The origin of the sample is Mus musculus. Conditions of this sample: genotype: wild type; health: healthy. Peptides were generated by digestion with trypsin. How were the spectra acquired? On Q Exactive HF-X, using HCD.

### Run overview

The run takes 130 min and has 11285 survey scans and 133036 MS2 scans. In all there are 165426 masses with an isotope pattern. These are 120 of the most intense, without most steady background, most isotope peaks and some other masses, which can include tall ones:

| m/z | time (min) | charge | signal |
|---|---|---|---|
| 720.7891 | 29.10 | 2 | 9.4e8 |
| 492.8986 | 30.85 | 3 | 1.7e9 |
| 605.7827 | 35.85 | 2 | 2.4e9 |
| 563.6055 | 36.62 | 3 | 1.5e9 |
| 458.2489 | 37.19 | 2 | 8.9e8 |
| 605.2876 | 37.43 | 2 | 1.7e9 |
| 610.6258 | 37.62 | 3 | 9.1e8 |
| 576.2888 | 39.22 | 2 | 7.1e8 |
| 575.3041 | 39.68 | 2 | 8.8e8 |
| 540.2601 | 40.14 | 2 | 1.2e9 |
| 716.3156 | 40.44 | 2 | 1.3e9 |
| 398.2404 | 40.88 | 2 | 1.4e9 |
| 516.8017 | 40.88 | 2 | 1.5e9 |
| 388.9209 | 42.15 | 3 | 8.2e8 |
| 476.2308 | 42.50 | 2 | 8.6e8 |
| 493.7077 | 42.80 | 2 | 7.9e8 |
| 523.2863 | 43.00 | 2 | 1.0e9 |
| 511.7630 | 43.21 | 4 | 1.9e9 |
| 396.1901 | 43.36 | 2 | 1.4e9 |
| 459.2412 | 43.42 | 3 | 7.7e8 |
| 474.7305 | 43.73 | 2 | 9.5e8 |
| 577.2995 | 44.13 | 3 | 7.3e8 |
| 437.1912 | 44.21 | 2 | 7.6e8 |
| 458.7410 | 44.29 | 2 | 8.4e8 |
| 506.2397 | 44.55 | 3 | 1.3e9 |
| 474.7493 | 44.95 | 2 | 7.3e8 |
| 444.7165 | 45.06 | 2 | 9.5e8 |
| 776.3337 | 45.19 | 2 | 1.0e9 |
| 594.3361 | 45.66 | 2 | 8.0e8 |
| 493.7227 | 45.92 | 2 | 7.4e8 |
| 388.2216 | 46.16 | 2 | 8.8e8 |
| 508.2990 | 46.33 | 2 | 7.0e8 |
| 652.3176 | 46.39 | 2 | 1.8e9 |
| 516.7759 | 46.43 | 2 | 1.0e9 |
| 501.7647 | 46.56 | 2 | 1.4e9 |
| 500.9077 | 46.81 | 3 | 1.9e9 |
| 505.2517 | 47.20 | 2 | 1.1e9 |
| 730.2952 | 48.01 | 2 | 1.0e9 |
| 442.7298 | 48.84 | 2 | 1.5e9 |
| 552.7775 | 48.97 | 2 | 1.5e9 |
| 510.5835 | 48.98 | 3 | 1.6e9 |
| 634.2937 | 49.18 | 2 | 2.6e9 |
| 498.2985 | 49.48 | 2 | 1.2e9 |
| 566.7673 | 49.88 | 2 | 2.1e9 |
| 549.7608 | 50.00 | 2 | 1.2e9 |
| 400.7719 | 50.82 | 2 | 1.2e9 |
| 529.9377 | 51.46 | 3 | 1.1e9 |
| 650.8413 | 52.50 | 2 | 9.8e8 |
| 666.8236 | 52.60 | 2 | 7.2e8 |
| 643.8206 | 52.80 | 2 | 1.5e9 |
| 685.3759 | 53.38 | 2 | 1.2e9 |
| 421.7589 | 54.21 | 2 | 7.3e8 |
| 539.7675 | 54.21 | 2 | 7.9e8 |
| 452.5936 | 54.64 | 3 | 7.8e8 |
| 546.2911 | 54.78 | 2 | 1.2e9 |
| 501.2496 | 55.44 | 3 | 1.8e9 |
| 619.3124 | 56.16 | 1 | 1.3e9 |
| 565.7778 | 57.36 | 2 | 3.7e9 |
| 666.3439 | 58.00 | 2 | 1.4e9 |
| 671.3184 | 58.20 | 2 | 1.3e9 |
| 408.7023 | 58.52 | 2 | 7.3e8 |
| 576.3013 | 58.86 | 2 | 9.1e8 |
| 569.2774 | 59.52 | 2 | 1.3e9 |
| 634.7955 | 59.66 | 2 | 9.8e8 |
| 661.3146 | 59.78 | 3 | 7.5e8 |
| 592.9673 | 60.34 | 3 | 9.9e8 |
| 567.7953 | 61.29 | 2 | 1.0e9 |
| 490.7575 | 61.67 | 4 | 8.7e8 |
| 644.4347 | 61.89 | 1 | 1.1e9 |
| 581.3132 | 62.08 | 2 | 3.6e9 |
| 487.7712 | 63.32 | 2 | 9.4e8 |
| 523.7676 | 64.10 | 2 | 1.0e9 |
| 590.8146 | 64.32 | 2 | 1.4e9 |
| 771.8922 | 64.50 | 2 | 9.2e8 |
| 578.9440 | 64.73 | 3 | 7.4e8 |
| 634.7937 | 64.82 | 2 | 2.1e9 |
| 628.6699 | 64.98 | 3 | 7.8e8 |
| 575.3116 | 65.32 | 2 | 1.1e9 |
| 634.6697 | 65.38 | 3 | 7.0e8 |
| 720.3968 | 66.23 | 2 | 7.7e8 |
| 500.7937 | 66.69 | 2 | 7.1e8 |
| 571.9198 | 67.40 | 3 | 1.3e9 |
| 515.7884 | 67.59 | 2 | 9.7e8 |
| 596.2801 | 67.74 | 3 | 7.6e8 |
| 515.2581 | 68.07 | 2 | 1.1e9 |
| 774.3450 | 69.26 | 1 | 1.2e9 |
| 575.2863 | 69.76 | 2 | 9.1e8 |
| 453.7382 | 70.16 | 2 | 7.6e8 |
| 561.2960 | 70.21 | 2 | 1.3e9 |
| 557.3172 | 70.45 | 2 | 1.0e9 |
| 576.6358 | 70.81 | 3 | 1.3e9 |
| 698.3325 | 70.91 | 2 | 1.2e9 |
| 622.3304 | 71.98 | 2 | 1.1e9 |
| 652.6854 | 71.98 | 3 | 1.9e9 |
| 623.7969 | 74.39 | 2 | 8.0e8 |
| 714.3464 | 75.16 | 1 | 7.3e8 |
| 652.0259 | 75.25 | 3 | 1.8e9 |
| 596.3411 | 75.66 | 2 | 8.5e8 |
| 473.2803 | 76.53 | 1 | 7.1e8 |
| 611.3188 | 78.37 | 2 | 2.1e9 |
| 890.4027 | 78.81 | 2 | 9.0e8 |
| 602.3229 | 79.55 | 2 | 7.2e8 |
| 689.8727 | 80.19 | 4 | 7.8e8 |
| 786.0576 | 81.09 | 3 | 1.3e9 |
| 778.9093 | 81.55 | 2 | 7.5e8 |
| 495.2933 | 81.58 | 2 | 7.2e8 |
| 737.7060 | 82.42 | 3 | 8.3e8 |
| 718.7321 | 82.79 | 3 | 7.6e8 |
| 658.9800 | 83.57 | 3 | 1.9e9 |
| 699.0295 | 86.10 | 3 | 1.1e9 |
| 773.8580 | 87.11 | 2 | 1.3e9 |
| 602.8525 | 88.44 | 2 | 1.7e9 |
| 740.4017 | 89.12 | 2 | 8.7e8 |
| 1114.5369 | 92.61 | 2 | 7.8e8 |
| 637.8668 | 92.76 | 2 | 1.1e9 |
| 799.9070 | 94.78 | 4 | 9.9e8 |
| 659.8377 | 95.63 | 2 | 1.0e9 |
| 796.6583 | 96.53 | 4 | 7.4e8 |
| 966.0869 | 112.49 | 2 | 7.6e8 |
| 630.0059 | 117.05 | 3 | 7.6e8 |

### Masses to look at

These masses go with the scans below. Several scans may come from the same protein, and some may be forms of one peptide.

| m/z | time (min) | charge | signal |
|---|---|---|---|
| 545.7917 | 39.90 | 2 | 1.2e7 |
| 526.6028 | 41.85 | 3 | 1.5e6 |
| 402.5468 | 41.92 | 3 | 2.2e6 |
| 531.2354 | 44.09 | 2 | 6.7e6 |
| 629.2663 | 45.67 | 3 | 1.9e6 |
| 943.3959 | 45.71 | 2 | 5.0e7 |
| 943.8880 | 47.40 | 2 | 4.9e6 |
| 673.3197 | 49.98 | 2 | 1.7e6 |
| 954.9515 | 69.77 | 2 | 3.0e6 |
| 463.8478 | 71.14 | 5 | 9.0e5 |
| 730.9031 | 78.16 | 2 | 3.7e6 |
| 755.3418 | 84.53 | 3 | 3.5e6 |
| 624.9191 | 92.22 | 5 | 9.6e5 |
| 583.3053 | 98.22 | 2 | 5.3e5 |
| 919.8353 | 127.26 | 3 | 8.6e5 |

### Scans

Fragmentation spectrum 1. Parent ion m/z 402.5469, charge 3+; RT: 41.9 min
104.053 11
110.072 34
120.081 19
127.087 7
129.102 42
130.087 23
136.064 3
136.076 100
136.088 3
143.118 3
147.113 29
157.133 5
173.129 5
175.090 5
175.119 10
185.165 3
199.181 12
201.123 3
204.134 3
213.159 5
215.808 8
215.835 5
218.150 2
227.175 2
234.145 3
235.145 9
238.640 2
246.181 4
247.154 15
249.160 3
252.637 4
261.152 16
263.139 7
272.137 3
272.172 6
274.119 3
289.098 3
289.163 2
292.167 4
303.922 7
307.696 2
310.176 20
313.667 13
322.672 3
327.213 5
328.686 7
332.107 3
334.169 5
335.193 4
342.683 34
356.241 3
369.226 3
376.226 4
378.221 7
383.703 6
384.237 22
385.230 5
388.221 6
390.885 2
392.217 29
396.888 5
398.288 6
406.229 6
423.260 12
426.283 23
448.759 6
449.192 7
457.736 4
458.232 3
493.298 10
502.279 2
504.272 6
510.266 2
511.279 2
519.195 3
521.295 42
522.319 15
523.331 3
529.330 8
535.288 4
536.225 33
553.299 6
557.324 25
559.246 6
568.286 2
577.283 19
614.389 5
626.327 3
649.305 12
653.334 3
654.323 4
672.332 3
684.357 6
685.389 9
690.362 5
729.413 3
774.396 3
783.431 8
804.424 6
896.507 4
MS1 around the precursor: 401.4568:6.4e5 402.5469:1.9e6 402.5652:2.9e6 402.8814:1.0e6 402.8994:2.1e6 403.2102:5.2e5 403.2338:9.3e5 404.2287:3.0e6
Peptide candidates:
  RAVVMISC(+57.02)NR: fairly high, 90%
From: Cation-dependent mannose-6-phosphate receptor (M6pr, P24668)
Annotation:
- imm. M, 104.053
- y1+, 175.119
- y2-NH3+, 272.137
- y2+, 289.163
- b3+, 327.213
- a4+, 398.288
- b4+, 426.283
- y3+, 449.192
- y4-NH3+, 519.195
- a5+, 529.330
- y4+, 536.225
- b5+, 557.324
- y5+, 649.305
Likely co-fragmented peptide: RLNHYVLYK, 3+, precursor 402.56. Ions: y1+ 147.113, y2+ 310.176, b3+ 384.237, y3+ 423.260, b4+ 521.295, b5+ 684.357, y5+ 685.389, b6+ 783.431, b7+ 896.507

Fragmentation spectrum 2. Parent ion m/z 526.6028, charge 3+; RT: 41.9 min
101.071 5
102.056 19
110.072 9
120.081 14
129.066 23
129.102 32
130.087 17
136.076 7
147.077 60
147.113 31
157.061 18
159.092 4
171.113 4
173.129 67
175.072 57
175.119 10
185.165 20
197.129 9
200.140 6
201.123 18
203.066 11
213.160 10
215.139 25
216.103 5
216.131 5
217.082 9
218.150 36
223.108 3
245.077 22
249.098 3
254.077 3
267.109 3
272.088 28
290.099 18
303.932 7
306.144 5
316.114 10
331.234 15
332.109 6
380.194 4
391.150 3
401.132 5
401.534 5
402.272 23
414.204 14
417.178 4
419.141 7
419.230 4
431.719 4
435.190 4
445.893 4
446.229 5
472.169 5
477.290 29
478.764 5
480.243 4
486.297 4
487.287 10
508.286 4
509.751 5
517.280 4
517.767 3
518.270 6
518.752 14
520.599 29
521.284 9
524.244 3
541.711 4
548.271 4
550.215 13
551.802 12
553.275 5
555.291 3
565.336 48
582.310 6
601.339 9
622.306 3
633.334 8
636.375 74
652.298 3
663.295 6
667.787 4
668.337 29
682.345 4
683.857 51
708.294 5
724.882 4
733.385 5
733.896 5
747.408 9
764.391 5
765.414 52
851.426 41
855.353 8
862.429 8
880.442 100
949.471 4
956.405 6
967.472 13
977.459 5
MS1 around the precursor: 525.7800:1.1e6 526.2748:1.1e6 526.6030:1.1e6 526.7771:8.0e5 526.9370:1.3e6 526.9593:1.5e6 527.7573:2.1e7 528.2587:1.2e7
Peptide candidates:
  EIGDKDRDFAAAAAK: high, 99%
From: Band 4.1-like protein 3 (Epb41l3, Q9WV92)
Annotation:
- a1+, 102.056
- imm. F, 120.081
- y1-H2O+, 129.102
- y1-NH3+, 130.087
- y1+, 147.113
- y2-H2O+, 200.140
- y2-NH3+, 201.123
- a2+, 215.139
- y5++, 216.131
- y2+, 218.150
- y13+++, 445.893
- y13+++ M+1, 446.229
- y10-NH3++, 509.751
- y10++, 518.270
- precursor-H2O+++, 520.599
- y11++, 582.310
- y13++, 668.337
- y14++, 724.882
- y8+, 764.391

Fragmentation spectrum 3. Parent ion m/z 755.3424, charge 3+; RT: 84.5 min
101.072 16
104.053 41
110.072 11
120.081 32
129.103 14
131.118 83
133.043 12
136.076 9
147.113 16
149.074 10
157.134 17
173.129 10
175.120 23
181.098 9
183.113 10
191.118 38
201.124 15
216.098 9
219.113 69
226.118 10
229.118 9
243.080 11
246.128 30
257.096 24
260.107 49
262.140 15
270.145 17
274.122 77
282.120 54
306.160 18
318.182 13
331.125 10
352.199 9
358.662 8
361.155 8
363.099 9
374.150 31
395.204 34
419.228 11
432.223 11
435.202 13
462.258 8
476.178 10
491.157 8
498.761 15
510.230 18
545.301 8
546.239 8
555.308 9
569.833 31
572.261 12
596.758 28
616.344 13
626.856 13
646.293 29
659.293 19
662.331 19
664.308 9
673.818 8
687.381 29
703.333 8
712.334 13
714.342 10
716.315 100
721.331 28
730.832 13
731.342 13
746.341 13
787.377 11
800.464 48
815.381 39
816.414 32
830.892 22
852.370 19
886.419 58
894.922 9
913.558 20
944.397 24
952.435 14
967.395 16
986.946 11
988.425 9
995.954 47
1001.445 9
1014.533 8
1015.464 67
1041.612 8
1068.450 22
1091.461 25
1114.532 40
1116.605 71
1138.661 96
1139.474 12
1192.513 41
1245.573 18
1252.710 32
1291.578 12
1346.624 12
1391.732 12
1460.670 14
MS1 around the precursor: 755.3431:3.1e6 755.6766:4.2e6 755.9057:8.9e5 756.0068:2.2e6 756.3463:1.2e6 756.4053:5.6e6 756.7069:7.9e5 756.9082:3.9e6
Peptide candidates:
  LC(+57.02)SDQSLNTMVEAVGSHEMR: high, 99%
From: Perilipin-4 (Plin4, O88492)
Annotation:
- imm. Q, 101.072
- imm. M, 104.053
- imm. H, 110.072
- imm. C(cam), 133.043
- y1+, 175.120
- a2+, 246.128
- b2+, 274.122
- internal-GSH, 282.120
- y2+, 306.160
- internal-SDQ, 331.125
- y6++, 358.662
- b3+, 361.155
- internal-C(+57.02)SD, 363.099
- y3+, 435.202
- b4+, 476.178
- internal-C(+57.02)SDQ, 491.157
- y4+, 572.261
- y5+, 659.293
- y12++, 673.818
- y6+, 716.315
- y13++, 730.832
- y14++, 787.377
- y7+, 815.381
- y15++, 830.892
- y8+, 886.419
- y16++, 894.922
- y17++, 952.435
- y18-H2O++, 986.946
- y18++, 995.954
- b9-H2O+, 1001.445
- y9+, 1015.464
- y10+, 1114.532
- y11+, 1245.573
- y12+, 1346.624
- y13+, 1460.670
Likely co-fragmented peptide: IPSAVGYQPTLATDMGTMQER, 3+, precursor 756.03. Ions: y3+ 432.223, y5+ 664.308, y6+ 721.331, y7+ 852.370, y8+ 967.395, b10+ 1014.533, y9+ 1068.450

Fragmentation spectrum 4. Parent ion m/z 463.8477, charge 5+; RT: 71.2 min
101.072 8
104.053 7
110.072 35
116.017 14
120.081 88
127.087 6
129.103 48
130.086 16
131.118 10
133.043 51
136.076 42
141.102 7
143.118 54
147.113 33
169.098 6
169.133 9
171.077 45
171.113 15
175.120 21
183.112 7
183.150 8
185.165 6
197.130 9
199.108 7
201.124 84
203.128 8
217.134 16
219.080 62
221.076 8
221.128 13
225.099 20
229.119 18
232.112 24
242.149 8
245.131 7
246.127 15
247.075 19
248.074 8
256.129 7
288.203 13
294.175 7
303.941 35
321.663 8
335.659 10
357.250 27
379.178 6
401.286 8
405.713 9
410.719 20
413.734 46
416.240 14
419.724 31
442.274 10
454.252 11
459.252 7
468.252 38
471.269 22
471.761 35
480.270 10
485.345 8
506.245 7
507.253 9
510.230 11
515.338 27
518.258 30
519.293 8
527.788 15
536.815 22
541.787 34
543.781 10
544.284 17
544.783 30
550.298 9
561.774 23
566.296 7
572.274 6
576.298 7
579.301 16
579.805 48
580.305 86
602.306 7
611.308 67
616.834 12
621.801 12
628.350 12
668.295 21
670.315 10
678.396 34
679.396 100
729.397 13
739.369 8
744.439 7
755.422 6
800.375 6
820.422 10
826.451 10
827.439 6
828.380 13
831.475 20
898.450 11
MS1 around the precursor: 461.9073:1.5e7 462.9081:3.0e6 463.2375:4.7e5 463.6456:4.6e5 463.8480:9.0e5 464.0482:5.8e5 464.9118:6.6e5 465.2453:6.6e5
Peptide candidates:
  HSIGDTKVPFC(+57.02)LQSC(+57.02)VKPLK with an M+1 precursor: high, 99%
From: Glutaminase kidney isoform, mitochondrial (Gls, D3Z7P3)
Annotation:
- imm. Q, 101.072
- imm. H, 110.072
- imm. F, 120.081
- y1-H2O+, 129.103
- y1-NH3+, 130.086
- imm. C(cam), 133.043
- y1+, 147.113
- b2+, 225.099
- y3+, 357.250
- b8-H2O++, 410.719
- y7++, 416.240
- b8++, 419.724
- b9-H2O++, 459.252
- b9++, 468.252
- y8-H2O++, 471.269
- y8-NH3++, 471.761
- y8++, 480.270
- y4+, 485.345
- b5+, 510.230
- y9++, 536.815
- b10++, 541.787
- y10++, 616.834
- b11++, 621.801
- b7+, 739.369
- y6+, 744.439
- b8-H2O+, 820.422
- y7+, 831.475

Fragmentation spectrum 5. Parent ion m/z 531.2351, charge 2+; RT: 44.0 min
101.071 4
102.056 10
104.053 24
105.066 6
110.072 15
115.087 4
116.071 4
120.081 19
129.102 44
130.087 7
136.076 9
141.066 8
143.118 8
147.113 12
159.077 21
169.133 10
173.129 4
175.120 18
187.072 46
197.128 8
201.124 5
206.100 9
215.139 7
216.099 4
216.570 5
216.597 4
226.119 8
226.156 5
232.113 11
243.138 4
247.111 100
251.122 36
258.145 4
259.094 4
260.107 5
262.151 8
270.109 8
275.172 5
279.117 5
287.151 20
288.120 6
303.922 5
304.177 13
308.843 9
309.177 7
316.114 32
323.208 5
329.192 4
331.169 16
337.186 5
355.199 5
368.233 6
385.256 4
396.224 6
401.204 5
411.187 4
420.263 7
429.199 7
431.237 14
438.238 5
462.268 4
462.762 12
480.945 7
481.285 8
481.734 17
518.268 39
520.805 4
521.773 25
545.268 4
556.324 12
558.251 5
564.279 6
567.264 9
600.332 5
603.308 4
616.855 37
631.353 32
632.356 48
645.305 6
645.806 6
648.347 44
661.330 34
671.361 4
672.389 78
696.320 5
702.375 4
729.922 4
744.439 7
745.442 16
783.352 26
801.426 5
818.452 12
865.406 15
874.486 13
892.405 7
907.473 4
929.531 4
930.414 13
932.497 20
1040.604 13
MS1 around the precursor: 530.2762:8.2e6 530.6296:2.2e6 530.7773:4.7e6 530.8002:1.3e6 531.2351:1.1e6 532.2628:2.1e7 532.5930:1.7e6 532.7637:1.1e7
Peptide candidates:
  MFSEEYQK: fairly high, 90%
From: Beta-glucuronidase (Gusb, P12265)
Annotation:
- imm. Q, 101.071
- imm. E, 102.056
- imm. M, 104.053
- imm. F, 120.081
- y1-H2O+, 129.102
- y1-NH3+, 130.087
- imm. Y, 136.076
- y1+, 147.113
- a2+, 251.122
- y2-NH3+, 258.145
- y2+, 275.172
- b2+, 279.117
- y3+, 438.238
- y5+, 696.320
- y6+, 783.352
- y7+, 930.414
Likely co-fragmented peptide: EGTIPPEYR, 2+, precursor 531.27. Ions: y1+ 175.120, b2+ 187.072, b3+ 288.120, b4+ 401.204, y4+ 564.279, y5+ 661.330

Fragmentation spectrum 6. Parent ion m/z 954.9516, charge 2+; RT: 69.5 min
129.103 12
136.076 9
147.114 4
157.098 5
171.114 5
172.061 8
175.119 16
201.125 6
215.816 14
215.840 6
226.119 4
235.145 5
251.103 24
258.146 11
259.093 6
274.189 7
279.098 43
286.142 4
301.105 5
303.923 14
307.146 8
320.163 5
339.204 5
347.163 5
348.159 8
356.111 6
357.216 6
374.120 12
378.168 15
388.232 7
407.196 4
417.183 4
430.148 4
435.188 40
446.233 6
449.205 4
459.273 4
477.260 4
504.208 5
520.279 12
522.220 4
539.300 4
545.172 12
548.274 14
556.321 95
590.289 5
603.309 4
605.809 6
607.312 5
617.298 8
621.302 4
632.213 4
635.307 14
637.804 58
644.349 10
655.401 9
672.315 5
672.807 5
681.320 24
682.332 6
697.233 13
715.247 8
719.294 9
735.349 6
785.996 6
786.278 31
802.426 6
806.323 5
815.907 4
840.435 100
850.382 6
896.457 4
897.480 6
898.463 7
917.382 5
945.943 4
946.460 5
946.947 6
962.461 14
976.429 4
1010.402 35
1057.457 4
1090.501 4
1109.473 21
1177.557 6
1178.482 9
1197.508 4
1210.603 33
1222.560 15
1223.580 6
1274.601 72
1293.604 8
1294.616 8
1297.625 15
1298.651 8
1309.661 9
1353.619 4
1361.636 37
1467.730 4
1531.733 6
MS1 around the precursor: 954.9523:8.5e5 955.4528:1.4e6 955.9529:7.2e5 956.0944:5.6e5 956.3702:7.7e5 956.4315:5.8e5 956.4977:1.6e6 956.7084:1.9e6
Peptide candidates:
  DYVGLSPSQC(+57.02)M(+15.99)VPANVR: high, 99%
From: Trefoil factor 3 (Tff3, Q62395)
Annotation:
- internal-VG-CO, 129.103
- imm. Y, 136.076
- internal-VG, 157.098
- internal-GL, 171.114
- y1+, 175.119
- internal-LS, 201.125
- a2+, 251.103
- internal-GLS, 258.146
- y2+, 274.189
- b2+, 279.098
- internal-YVG, 320.163
- internal-VGLS, 357.216
- b3+, 378.168
- y3+, 388.232
- a4+, 407.196
- b4-H2O+, 417.183
- b4+, 435.188
- y4+, 459.273
- a5+, 520.279
- y5-NH3+, 539.300
- b5+, 548.274
- y5+, 556.321
- y11-CH4SO++, 605.809
- a6+, 607.312
- b6-H2O+, 617.298
- b6+, 635.307
- y11++, 637.804
- y12-H2O++, 672.315
- y12-NH3++, 672.807
- y12++, 681.320
- y7+, 802.426
- y15++, 815.907
- y8-CH4SO+, 898.463
- precursor-H2O++, 945.943
- y8+, 962.461
- y10+, 1177.557
- y11-CH4SO+, 1210.603
- y11+, 1274.601
- y12+, 1361.636
- y14+, 1531.733

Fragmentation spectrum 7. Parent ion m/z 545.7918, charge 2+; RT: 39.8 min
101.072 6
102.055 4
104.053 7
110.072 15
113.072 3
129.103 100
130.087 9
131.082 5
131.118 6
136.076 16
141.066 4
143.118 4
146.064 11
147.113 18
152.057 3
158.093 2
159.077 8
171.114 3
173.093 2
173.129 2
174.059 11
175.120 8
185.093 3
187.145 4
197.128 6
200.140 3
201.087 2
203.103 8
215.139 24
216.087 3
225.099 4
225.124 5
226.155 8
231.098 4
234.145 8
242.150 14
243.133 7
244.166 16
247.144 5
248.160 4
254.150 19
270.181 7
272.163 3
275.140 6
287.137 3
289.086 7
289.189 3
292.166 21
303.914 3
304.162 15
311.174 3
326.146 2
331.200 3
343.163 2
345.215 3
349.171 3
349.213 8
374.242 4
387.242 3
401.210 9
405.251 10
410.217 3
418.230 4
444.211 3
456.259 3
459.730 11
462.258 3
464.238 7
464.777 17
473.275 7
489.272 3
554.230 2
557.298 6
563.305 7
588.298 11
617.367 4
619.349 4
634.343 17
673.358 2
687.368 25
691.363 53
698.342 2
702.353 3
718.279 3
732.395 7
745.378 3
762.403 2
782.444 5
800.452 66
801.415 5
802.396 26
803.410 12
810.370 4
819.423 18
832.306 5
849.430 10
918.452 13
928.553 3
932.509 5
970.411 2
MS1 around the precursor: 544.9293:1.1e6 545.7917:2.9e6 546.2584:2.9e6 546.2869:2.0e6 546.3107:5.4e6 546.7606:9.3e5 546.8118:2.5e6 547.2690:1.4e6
Peptide candidates:
  GTIQGGLDTTK: high, 99%
From: Perilipin-4 (Plin4, O88492)
Annotation:
- imm. Q, 101.072
- y1-H2O+, 129.103
- y1-NH3+, 130.087
- a2+, 131.082
- b2-H2O+, 141.066
- y1+, 147.113
- b2+, 159.077
- a3+, 244.166
- y2+, 248.160
- b3-H2O+, 254.150
- b3+, 272.163
- y3-H2O+, 331.200
- internal-GGLD, 343.163
- y3+, 349.213
- y8-H2O++, 401.210
- y8++, 410.217
- y4+, 464.238
- y6+, 634.343
- y7-H2O+, 673.358
- y7+, 691.363
- y8-H2O+, 801.415
- y8-NH3+, 802.396
- y8+, 819.423
- y9+, 932.509
Likely co-fragmented peptide: ELSQATIDSK, 2+, precursor 546.29. Ions: y2+ 234.145, b2+ 243.133, y3+ 349.171, y4+ 462.258, y5+ 563.305, y7+ 762.403, y8+ 849.430

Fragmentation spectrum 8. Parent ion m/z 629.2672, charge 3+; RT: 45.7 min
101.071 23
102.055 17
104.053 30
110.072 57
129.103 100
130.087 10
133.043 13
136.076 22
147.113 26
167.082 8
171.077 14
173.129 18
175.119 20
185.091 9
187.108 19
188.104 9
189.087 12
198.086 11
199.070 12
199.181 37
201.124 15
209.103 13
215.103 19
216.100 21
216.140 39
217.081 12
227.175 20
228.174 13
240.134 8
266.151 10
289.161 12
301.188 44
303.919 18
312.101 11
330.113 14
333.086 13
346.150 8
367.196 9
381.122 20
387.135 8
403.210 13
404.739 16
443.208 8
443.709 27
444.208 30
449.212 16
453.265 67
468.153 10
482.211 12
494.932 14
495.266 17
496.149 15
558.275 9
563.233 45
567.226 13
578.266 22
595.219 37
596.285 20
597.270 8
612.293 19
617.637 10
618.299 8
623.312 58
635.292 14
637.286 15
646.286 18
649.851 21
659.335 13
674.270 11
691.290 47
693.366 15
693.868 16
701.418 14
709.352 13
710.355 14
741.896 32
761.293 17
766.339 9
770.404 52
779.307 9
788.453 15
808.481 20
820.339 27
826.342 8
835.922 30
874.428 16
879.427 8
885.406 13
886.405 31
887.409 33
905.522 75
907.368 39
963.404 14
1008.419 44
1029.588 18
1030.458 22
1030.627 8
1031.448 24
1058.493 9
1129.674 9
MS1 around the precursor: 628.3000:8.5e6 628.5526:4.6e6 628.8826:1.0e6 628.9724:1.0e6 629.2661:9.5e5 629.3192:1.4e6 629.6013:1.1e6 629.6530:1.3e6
Peptide candidates:
  VDC(+57.02)GYPSVTSEQC(+57.02)NNR: high, 99%
From: Trefoil factor 3 (Tff3, Q62395)
Annotation:
- imm. Q, 101.071
- imm. E, 102.055
- imm. C(cam), 133.043
- imm. Y, 136.076
- y1+, 175.119
- a2+, 187.108
- b2+, 215.103
- y2+, 289.161
- internal-DC(+57.02)G, 333.086
- y5++, 346.150
- internal-C(+57.02)GY, 381.122
- y3+, 403.210
- internal-DC(+57.02)GY, 496.149
- y4+, 563.233
- a5+, 567.226
- b5+, 595.219
- y11-H2O++, 637.286
- y11++, 646.286
- b6-H2O+, 674.270
- y5+, 691.290
- b7-H2O+, 761.293
- b7+, 779.307
- y6+, 820.339
- y7+, 907.368
- y8+, 1008.419

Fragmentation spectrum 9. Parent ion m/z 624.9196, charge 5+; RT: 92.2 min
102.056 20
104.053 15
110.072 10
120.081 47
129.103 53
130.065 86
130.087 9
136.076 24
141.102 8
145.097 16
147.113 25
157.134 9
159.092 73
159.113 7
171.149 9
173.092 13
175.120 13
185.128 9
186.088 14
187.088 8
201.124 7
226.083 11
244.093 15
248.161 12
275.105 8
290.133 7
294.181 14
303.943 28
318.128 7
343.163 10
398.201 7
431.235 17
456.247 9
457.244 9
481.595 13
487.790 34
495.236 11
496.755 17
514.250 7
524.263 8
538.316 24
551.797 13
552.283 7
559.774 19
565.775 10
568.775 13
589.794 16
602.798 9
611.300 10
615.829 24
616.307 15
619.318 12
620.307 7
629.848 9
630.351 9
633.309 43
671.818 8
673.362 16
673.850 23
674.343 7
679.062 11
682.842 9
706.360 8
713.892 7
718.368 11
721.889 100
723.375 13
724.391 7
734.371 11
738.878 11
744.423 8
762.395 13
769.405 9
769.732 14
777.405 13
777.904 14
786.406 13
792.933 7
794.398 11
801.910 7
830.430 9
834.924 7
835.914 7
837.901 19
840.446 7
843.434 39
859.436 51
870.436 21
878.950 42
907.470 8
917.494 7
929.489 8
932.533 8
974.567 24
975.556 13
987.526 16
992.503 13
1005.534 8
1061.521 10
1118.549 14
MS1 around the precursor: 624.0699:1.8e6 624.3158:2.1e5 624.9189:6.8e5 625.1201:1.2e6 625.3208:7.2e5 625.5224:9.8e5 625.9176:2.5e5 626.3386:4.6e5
Peptide candidates:
  DKNHPAVVMWSVANEPSSALKPAAYYFK: high, 99%
From: Beta-glucuronidase (Gusb, P12265)
Annotation:
- imm. E, 102.056
- imm. M, 104.053
- imm. H, 110.072
- imm. F, 120.081
- y1-H2O+, 129.103
- y1-NH3+, 130.087
- imm. Y, 136.076
- y1+, 147.113
- internal-AL-CO, 157.134
- imm. W, 159.092
- internal-AL, 185.128
- internal-AN, 186.088
- internal-NE-H2O, 226.083
- internal-NE, 244.093
- internal-MW-CO, 290.133
- y2+, 294.181
- internal-MW, 318.128
- internal-PSSA, 343.163
- b8++, 431.235
- internal-PSSAL, 456.247
- y3+, 457.244
- y13+++, 481.595
- b4+, 495.236
- b9++, 496.755
- b10++, 589.794
- y17+++, 619.318
- y4+, 620.307
- y11++, 629.848
- y11++ M+1, 630.351
- b11++, 633.309
- y12++, 673.362
- b12-H2O++, 673.850
- b12-NH3++, 674.343
- b12++, 682.842
- b13++, 718.368
- y13++, 721.889
- b7+, 762.395
- y14-H2O++, 777.405
- y14-NH3++, 777.904
- y14++, 786.406
- y15-NH3++, 834.924
- y15++, 843.434
- y7+, 859.436
- y16-NH3++, 870.436
- y16++, 878.950
- y8+, 987.526
- b9+, 992.503

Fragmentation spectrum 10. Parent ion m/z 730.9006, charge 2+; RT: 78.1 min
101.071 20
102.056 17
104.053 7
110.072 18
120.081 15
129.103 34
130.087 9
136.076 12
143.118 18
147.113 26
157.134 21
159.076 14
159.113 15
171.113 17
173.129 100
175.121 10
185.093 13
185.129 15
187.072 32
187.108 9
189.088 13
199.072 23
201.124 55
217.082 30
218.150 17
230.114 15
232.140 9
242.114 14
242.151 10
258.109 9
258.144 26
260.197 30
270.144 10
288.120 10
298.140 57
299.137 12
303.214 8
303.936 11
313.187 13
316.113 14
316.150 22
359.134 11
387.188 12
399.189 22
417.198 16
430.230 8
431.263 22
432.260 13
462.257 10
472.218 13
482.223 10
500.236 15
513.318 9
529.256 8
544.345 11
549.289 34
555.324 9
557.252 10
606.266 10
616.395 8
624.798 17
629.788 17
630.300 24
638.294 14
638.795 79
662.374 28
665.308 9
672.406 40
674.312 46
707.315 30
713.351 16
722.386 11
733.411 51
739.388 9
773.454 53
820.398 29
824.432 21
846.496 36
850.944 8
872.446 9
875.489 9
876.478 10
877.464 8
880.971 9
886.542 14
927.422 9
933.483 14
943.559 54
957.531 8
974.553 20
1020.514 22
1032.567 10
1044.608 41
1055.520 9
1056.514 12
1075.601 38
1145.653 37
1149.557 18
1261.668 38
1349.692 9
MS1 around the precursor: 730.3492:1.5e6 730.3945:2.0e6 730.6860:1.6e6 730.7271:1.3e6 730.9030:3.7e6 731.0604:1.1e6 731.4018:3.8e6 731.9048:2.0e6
Peptide candidates:
  DTVTTGLTGALNVAK: low, 50%
  DTVTTGLTGAINVAK: low, 50%
From: Perilipin-4 (Plin4, O88492)
Annotation for the leading candidate:
- y1-H2O+, 129.103
- y1-NH3+, 130.087
- y1+, 147.113
- a2+, 189.088
- b2-H2O+, 199.072
- y2-NH3+, 201.124
- b2+, 217.082
- y2+, 218.150
- internal-TGA, 230.114
- internal-GAL, 242.151
- b3-H2O+, 298.140
- b3+, 316.150
- b4-H2O+, 399.189
- b4+, 417.198
- y4+, 431.263
- b5-H2O+, 500.236
- y5+, 544.345
- b6-H2O+, 557.252
- y7+, 672.406
- precursor-NH3++, 722.386
- y8+, 773.454
- y9+, 886.542
- y10+, 943.559
- y11+, 1044.608
- y12+, 1145.653

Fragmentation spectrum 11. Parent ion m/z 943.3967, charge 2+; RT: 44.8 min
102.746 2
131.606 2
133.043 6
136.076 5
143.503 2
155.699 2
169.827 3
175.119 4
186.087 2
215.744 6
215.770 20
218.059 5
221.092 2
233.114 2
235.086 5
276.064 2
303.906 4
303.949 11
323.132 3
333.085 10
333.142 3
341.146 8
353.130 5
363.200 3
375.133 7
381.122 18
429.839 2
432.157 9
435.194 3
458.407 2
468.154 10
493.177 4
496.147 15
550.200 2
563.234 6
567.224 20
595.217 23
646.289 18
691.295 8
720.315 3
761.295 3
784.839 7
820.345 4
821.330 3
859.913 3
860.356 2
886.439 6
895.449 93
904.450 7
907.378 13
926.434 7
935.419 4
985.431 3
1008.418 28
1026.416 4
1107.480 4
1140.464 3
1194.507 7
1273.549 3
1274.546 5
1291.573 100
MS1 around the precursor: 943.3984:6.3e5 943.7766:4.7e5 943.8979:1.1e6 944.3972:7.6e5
Same neutral mass as scan 8, in a different charge state. Recurring here: that scan's b5+, y1+, y4+, y5+, y6+, y7+, y8+ and y11++.
Peptide candidates:
  VDC(+57.02)GYPSVTSEQC(+57.02)NNR: high, 99%
From: Trefoil factor 3 (Tff3, Q62395)
Annotation:
- imm. C(cam), 133.043
- imm. Y, 136.076
- y1+, 175.119
- internal-C(+57.02)G, 218.059
- internal-GY, 221.092
- internal-DC(+57.02), 276.064
- internal-DC(+57.02)G, 333.085
- b3+, 375.133
- internal-C(+57.02)GY, 381.122
- b4+, 432.157
- internal-DC(+57.02)GY, 496.147
- y4+, 563.234
- a5+, 567.224
- b5+, 595.217
- y11++, 646.289
- y5+, 691.295
- b7-H2O+, 761.295
- y6+, 820.345
- b8-H2O+, 860.356
- y7+, 907.378
- y8+, 1008.418
- y9+, 1107.480
- y10+, 1194.507
- y11-H2O+, 1273.549
- y11-NH3+, 1274.546
- y11+, 1291.573

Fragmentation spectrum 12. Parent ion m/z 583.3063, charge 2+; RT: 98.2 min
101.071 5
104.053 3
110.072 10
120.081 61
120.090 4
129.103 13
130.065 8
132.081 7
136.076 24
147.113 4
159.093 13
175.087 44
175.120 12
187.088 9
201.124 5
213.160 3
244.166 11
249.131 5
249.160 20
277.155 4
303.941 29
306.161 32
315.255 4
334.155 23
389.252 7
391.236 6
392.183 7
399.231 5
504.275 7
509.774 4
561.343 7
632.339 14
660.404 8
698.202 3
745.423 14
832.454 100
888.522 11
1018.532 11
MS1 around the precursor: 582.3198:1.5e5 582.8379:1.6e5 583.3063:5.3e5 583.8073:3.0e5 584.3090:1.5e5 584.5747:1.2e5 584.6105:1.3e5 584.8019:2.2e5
Peptide candidates:
  FWSLQDLTR: high, 99%
From: Ras-responsive element-binding protein 1 (Rreb1, Q3UH06)
Annotation:
- imm. Q, 101.071
- imm. F, 120.081
- imm. W, 159.093
- y1+, 175.120
- internal-SL, 201.124
- a2+, 306.161
- b2+, 334.155
- y3+, 389.252
- y4+, 504.275
- y8++, 509.774
- y5+, 632.339
- y6+, 745.423
- y7+, 832.454
- y8+, 1018.532
Likely co-fragmented peptide: LYDIVAVFPK, 2+, precursor 582.84. Ions: y1+ 147.113, y2+ 244.166, b2+ 277.155, y3+ 391.236, b3+ 392.183, y5+ 561.343, y8+ 888.522

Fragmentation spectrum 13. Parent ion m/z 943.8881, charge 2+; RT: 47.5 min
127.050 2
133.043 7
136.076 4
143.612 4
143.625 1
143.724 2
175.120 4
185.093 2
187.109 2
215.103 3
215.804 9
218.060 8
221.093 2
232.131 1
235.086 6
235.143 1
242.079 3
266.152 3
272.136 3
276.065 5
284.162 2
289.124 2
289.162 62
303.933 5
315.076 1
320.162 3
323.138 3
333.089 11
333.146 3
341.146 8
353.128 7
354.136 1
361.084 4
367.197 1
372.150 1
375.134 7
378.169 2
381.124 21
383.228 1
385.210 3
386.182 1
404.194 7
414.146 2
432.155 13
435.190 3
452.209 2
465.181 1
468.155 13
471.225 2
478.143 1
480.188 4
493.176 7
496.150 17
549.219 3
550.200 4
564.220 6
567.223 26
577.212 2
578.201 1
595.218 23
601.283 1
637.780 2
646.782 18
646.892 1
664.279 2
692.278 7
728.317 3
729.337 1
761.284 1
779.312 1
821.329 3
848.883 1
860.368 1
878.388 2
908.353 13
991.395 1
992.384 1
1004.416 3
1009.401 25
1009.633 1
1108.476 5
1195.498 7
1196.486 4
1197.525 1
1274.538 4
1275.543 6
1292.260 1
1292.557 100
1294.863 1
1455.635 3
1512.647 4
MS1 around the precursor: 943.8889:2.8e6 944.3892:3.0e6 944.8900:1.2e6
Relative to scan 8, this peptide measures about 0.98 Da heavier. Recurring here: that scan's b2+, b5+, b7+, y1+ and y2+. Shifted by that mass: scan 8's y3+ to 404.194, y4+ to 564.220, y6+ to 821.329, y7+ to 908.353, y8+ to 1009.401.
Peptide candidates:
  VDC(+57.02)GYPSVTSEQC(+57.02)N(+0.98)NR: high, 98%
From: Trefoil factor 3 (Tff3, Q62395)
Annotation:
- imm. C(cam), 133.043
- imm. Y, 136.076
- y1+, 175.120
- internal-PS, 185.093
- a2+, 187.109
- b2+, 215.103
- internal-C(+57.02)G, 218.060
- internal-GY, 221.093
- internal-PSV-H2O, 266.152
- y2-NH3+, 272.136
- internal-DC(+57.02), 276.065
- internal-PSV, 284.162
- y2+, 289.162
- internal-DC(+57.02)G, 333.089
- b3+, 375.134
- internal-C(+57.02)GY, 381.124
- internal-PSVT, 385.210
- y3-H2O+, 386.182
- y3+, 404.194
- b4-H2O+, 414.146
- b4+, 432.155
- internal-DC(+57.02)GY, 496.150
- y4+, 564.220
- a5+, 567.223
- b5-H2O+, 577.212
- b5+, 595.218
- internal-PSVTSE, 601.283
- y11-H2O++, 637.780
- y11++, 646.782
- a6+, 664.279
- b6+, 692.278
- y12++, 728.317
- b7-H2O+, 761.284
- b7+, 779.312
- y6+, 821.329
- b8-H2O+, 860.368
- b8+, 878.388
- y7+, 908.353
- y8-H2O+, 991.395
- y8-NH3+, 992.384
- y8+, 1009.401
- y9+, 1108.476
- b11+, 1195.498
- y11-H2O+, 1274.538
- y11-NH3+, 1275.543
- y11+, 1292.557
- y12+, 1455.635
- y13+, 1512.647

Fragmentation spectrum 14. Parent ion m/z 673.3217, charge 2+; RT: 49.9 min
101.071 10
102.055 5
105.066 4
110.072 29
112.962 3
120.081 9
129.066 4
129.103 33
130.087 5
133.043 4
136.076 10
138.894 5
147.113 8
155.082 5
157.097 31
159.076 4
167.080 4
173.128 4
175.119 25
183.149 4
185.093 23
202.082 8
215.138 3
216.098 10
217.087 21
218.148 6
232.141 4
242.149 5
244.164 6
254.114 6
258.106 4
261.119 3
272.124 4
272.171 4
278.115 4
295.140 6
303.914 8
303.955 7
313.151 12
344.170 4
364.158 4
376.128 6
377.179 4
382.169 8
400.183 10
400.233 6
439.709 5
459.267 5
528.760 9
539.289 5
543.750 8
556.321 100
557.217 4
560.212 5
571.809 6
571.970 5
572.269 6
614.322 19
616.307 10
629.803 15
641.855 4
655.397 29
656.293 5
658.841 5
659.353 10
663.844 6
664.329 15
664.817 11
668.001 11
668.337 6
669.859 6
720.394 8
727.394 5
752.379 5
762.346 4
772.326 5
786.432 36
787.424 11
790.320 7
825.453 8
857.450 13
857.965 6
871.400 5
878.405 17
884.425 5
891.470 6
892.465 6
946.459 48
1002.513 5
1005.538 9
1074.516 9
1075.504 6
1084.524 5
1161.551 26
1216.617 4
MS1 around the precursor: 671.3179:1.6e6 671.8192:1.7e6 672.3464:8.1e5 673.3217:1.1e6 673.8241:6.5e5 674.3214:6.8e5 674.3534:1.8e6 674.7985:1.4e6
Compared with scan 6, the neutral mass is about 563.26 Da lighter. The peaks in common include that scan's y1+, y4+ and y5+.
Peptide candidates:
  SPSQC(+57.02)MVPANVR: high, 99%
From: Trefoil factor 3 (Tff3, Q62395)
Annotation:
- imm. Q, 101.071
- imm. C(cam), 133.043
- a2+, 157.097
- b2-H2O+, 167.080
- y1+, 175.119
- b2+, 185.093
- internal-SQ, 216.098
- b3-H2O+, 254.114
- b3+, 272.124
- internal-PSQ-H2O, 295.140
- internal-PSQ, 313.151
- internal-SQC(+57.02), 376.128
- b4-H2O+, 382.169
- b4+, 400.183
- y4+, 459.267
- y5-NH3+, 539.289
- y5+, 556.321
- b5+, 560.212
- y10-H2O++, 572.269
- y11++, 629.803
- y6+, 655.397
- precursor-NH3++, 664.817
- y7+, 786.432
- b7+, 790.320
- y8+, 946.459
- y9+, 1074.516
- y10+, 1161.551

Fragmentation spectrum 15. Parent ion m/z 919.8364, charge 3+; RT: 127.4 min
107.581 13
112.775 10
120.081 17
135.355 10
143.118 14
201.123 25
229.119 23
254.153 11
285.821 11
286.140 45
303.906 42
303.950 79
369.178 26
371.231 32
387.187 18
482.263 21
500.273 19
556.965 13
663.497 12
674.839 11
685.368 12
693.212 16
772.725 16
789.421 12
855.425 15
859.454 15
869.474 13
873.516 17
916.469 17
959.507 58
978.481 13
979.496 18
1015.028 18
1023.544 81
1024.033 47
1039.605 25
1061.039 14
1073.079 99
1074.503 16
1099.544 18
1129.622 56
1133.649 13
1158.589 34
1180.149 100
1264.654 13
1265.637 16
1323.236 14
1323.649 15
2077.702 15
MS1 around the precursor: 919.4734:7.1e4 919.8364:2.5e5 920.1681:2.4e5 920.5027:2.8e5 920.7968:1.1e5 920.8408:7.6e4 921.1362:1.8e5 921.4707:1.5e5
Peptide candidates:
  IDGITIVQSLAIMEYLEETRPIPR: fairly high, 90%
From: Maleylacetoacetate isomerase (Gstz1, Q9WVL0)
Annotation:
- a2+, 201.123
- b2+, 229.119
- b3+, 286.140
- internal-DGIT, 387.187
- b5-H2O+, 482.263
- b5+, 500.273
- y14++, 859.454
- y16++, 959.507
- y17-NH3++, 1015.028
- y17++, 1023.544
- y18++, 1073.079
- y19++, 1129.622
- y20++, 1180.149

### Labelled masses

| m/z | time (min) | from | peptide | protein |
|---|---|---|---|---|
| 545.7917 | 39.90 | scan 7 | GTIQGGLDTTK | Plin4 |
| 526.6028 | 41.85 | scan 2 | EIGDKDRDFAAAAAK | Epb41l3 |
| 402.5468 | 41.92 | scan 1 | RAVVMISC(+57.02)NR | M6pr |
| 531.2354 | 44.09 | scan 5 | MFSEEYQK | Gusb |
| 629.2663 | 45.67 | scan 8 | VDC(+57.02)GYPSVTSEQC(+57.02)NNR | Tff3 |
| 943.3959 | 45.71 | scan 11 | VDC(+57.02)GYPSVTSEQC(+57.02)NNR | Tff3 |
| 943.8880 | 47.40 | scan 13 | VDC(+57.02)GYPSVTSEQC(+57.02)N(+0.98)NR | Tff3 |
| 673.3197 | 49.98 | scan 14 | SPSQC(+57.02)MVPANVR | Tff3 |
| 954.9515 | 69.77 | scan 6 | DYVGLSPSQC(+57.02)M(+15.99)VPANVR | Tff3 |
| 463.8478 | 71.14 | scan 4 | HSIGDTKVPFC(+57.02)LQSC(+57.02)VKPLK with an M+1 precursor | Gls |
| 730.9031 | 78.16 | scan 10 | DTVTTGLTGALNVAK (I or L uncertain) | Plin4 |
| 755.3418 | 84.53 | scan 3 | LC(+57.02)SDQSLNTMVEAVGSHEMR | Plin4 |
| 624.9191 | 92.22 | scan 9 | DKNHPAVVMWSVANEPSSALKPAAYYFK | Gusb |
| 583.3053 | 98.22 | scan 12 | FWSLQDLTR | Rreb1 |
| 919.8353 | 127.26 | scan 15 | IDGITIVQSLAIMEYLEETRPIPR | Gstz1 |

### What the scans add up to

- Scans 3, 7 and 10: 3 peptides of Perilipin-4 (Plin4, O88492). These scans cover residues 213-223, 660-674 and 1279-1298 of its 1403 residues.
- Scans 5 and 9: 2 peptides of Beta-glucuronidase (Gusb, P12265). These scans cover residues 433-460 and 552-559 of its 648 residues.
- Scans 6, 8, 11, 13 and 14: 3 peptides of Trefoil factor 3 (Tff3, Q62395). These scans cover residues 24-56 of its 81 residues.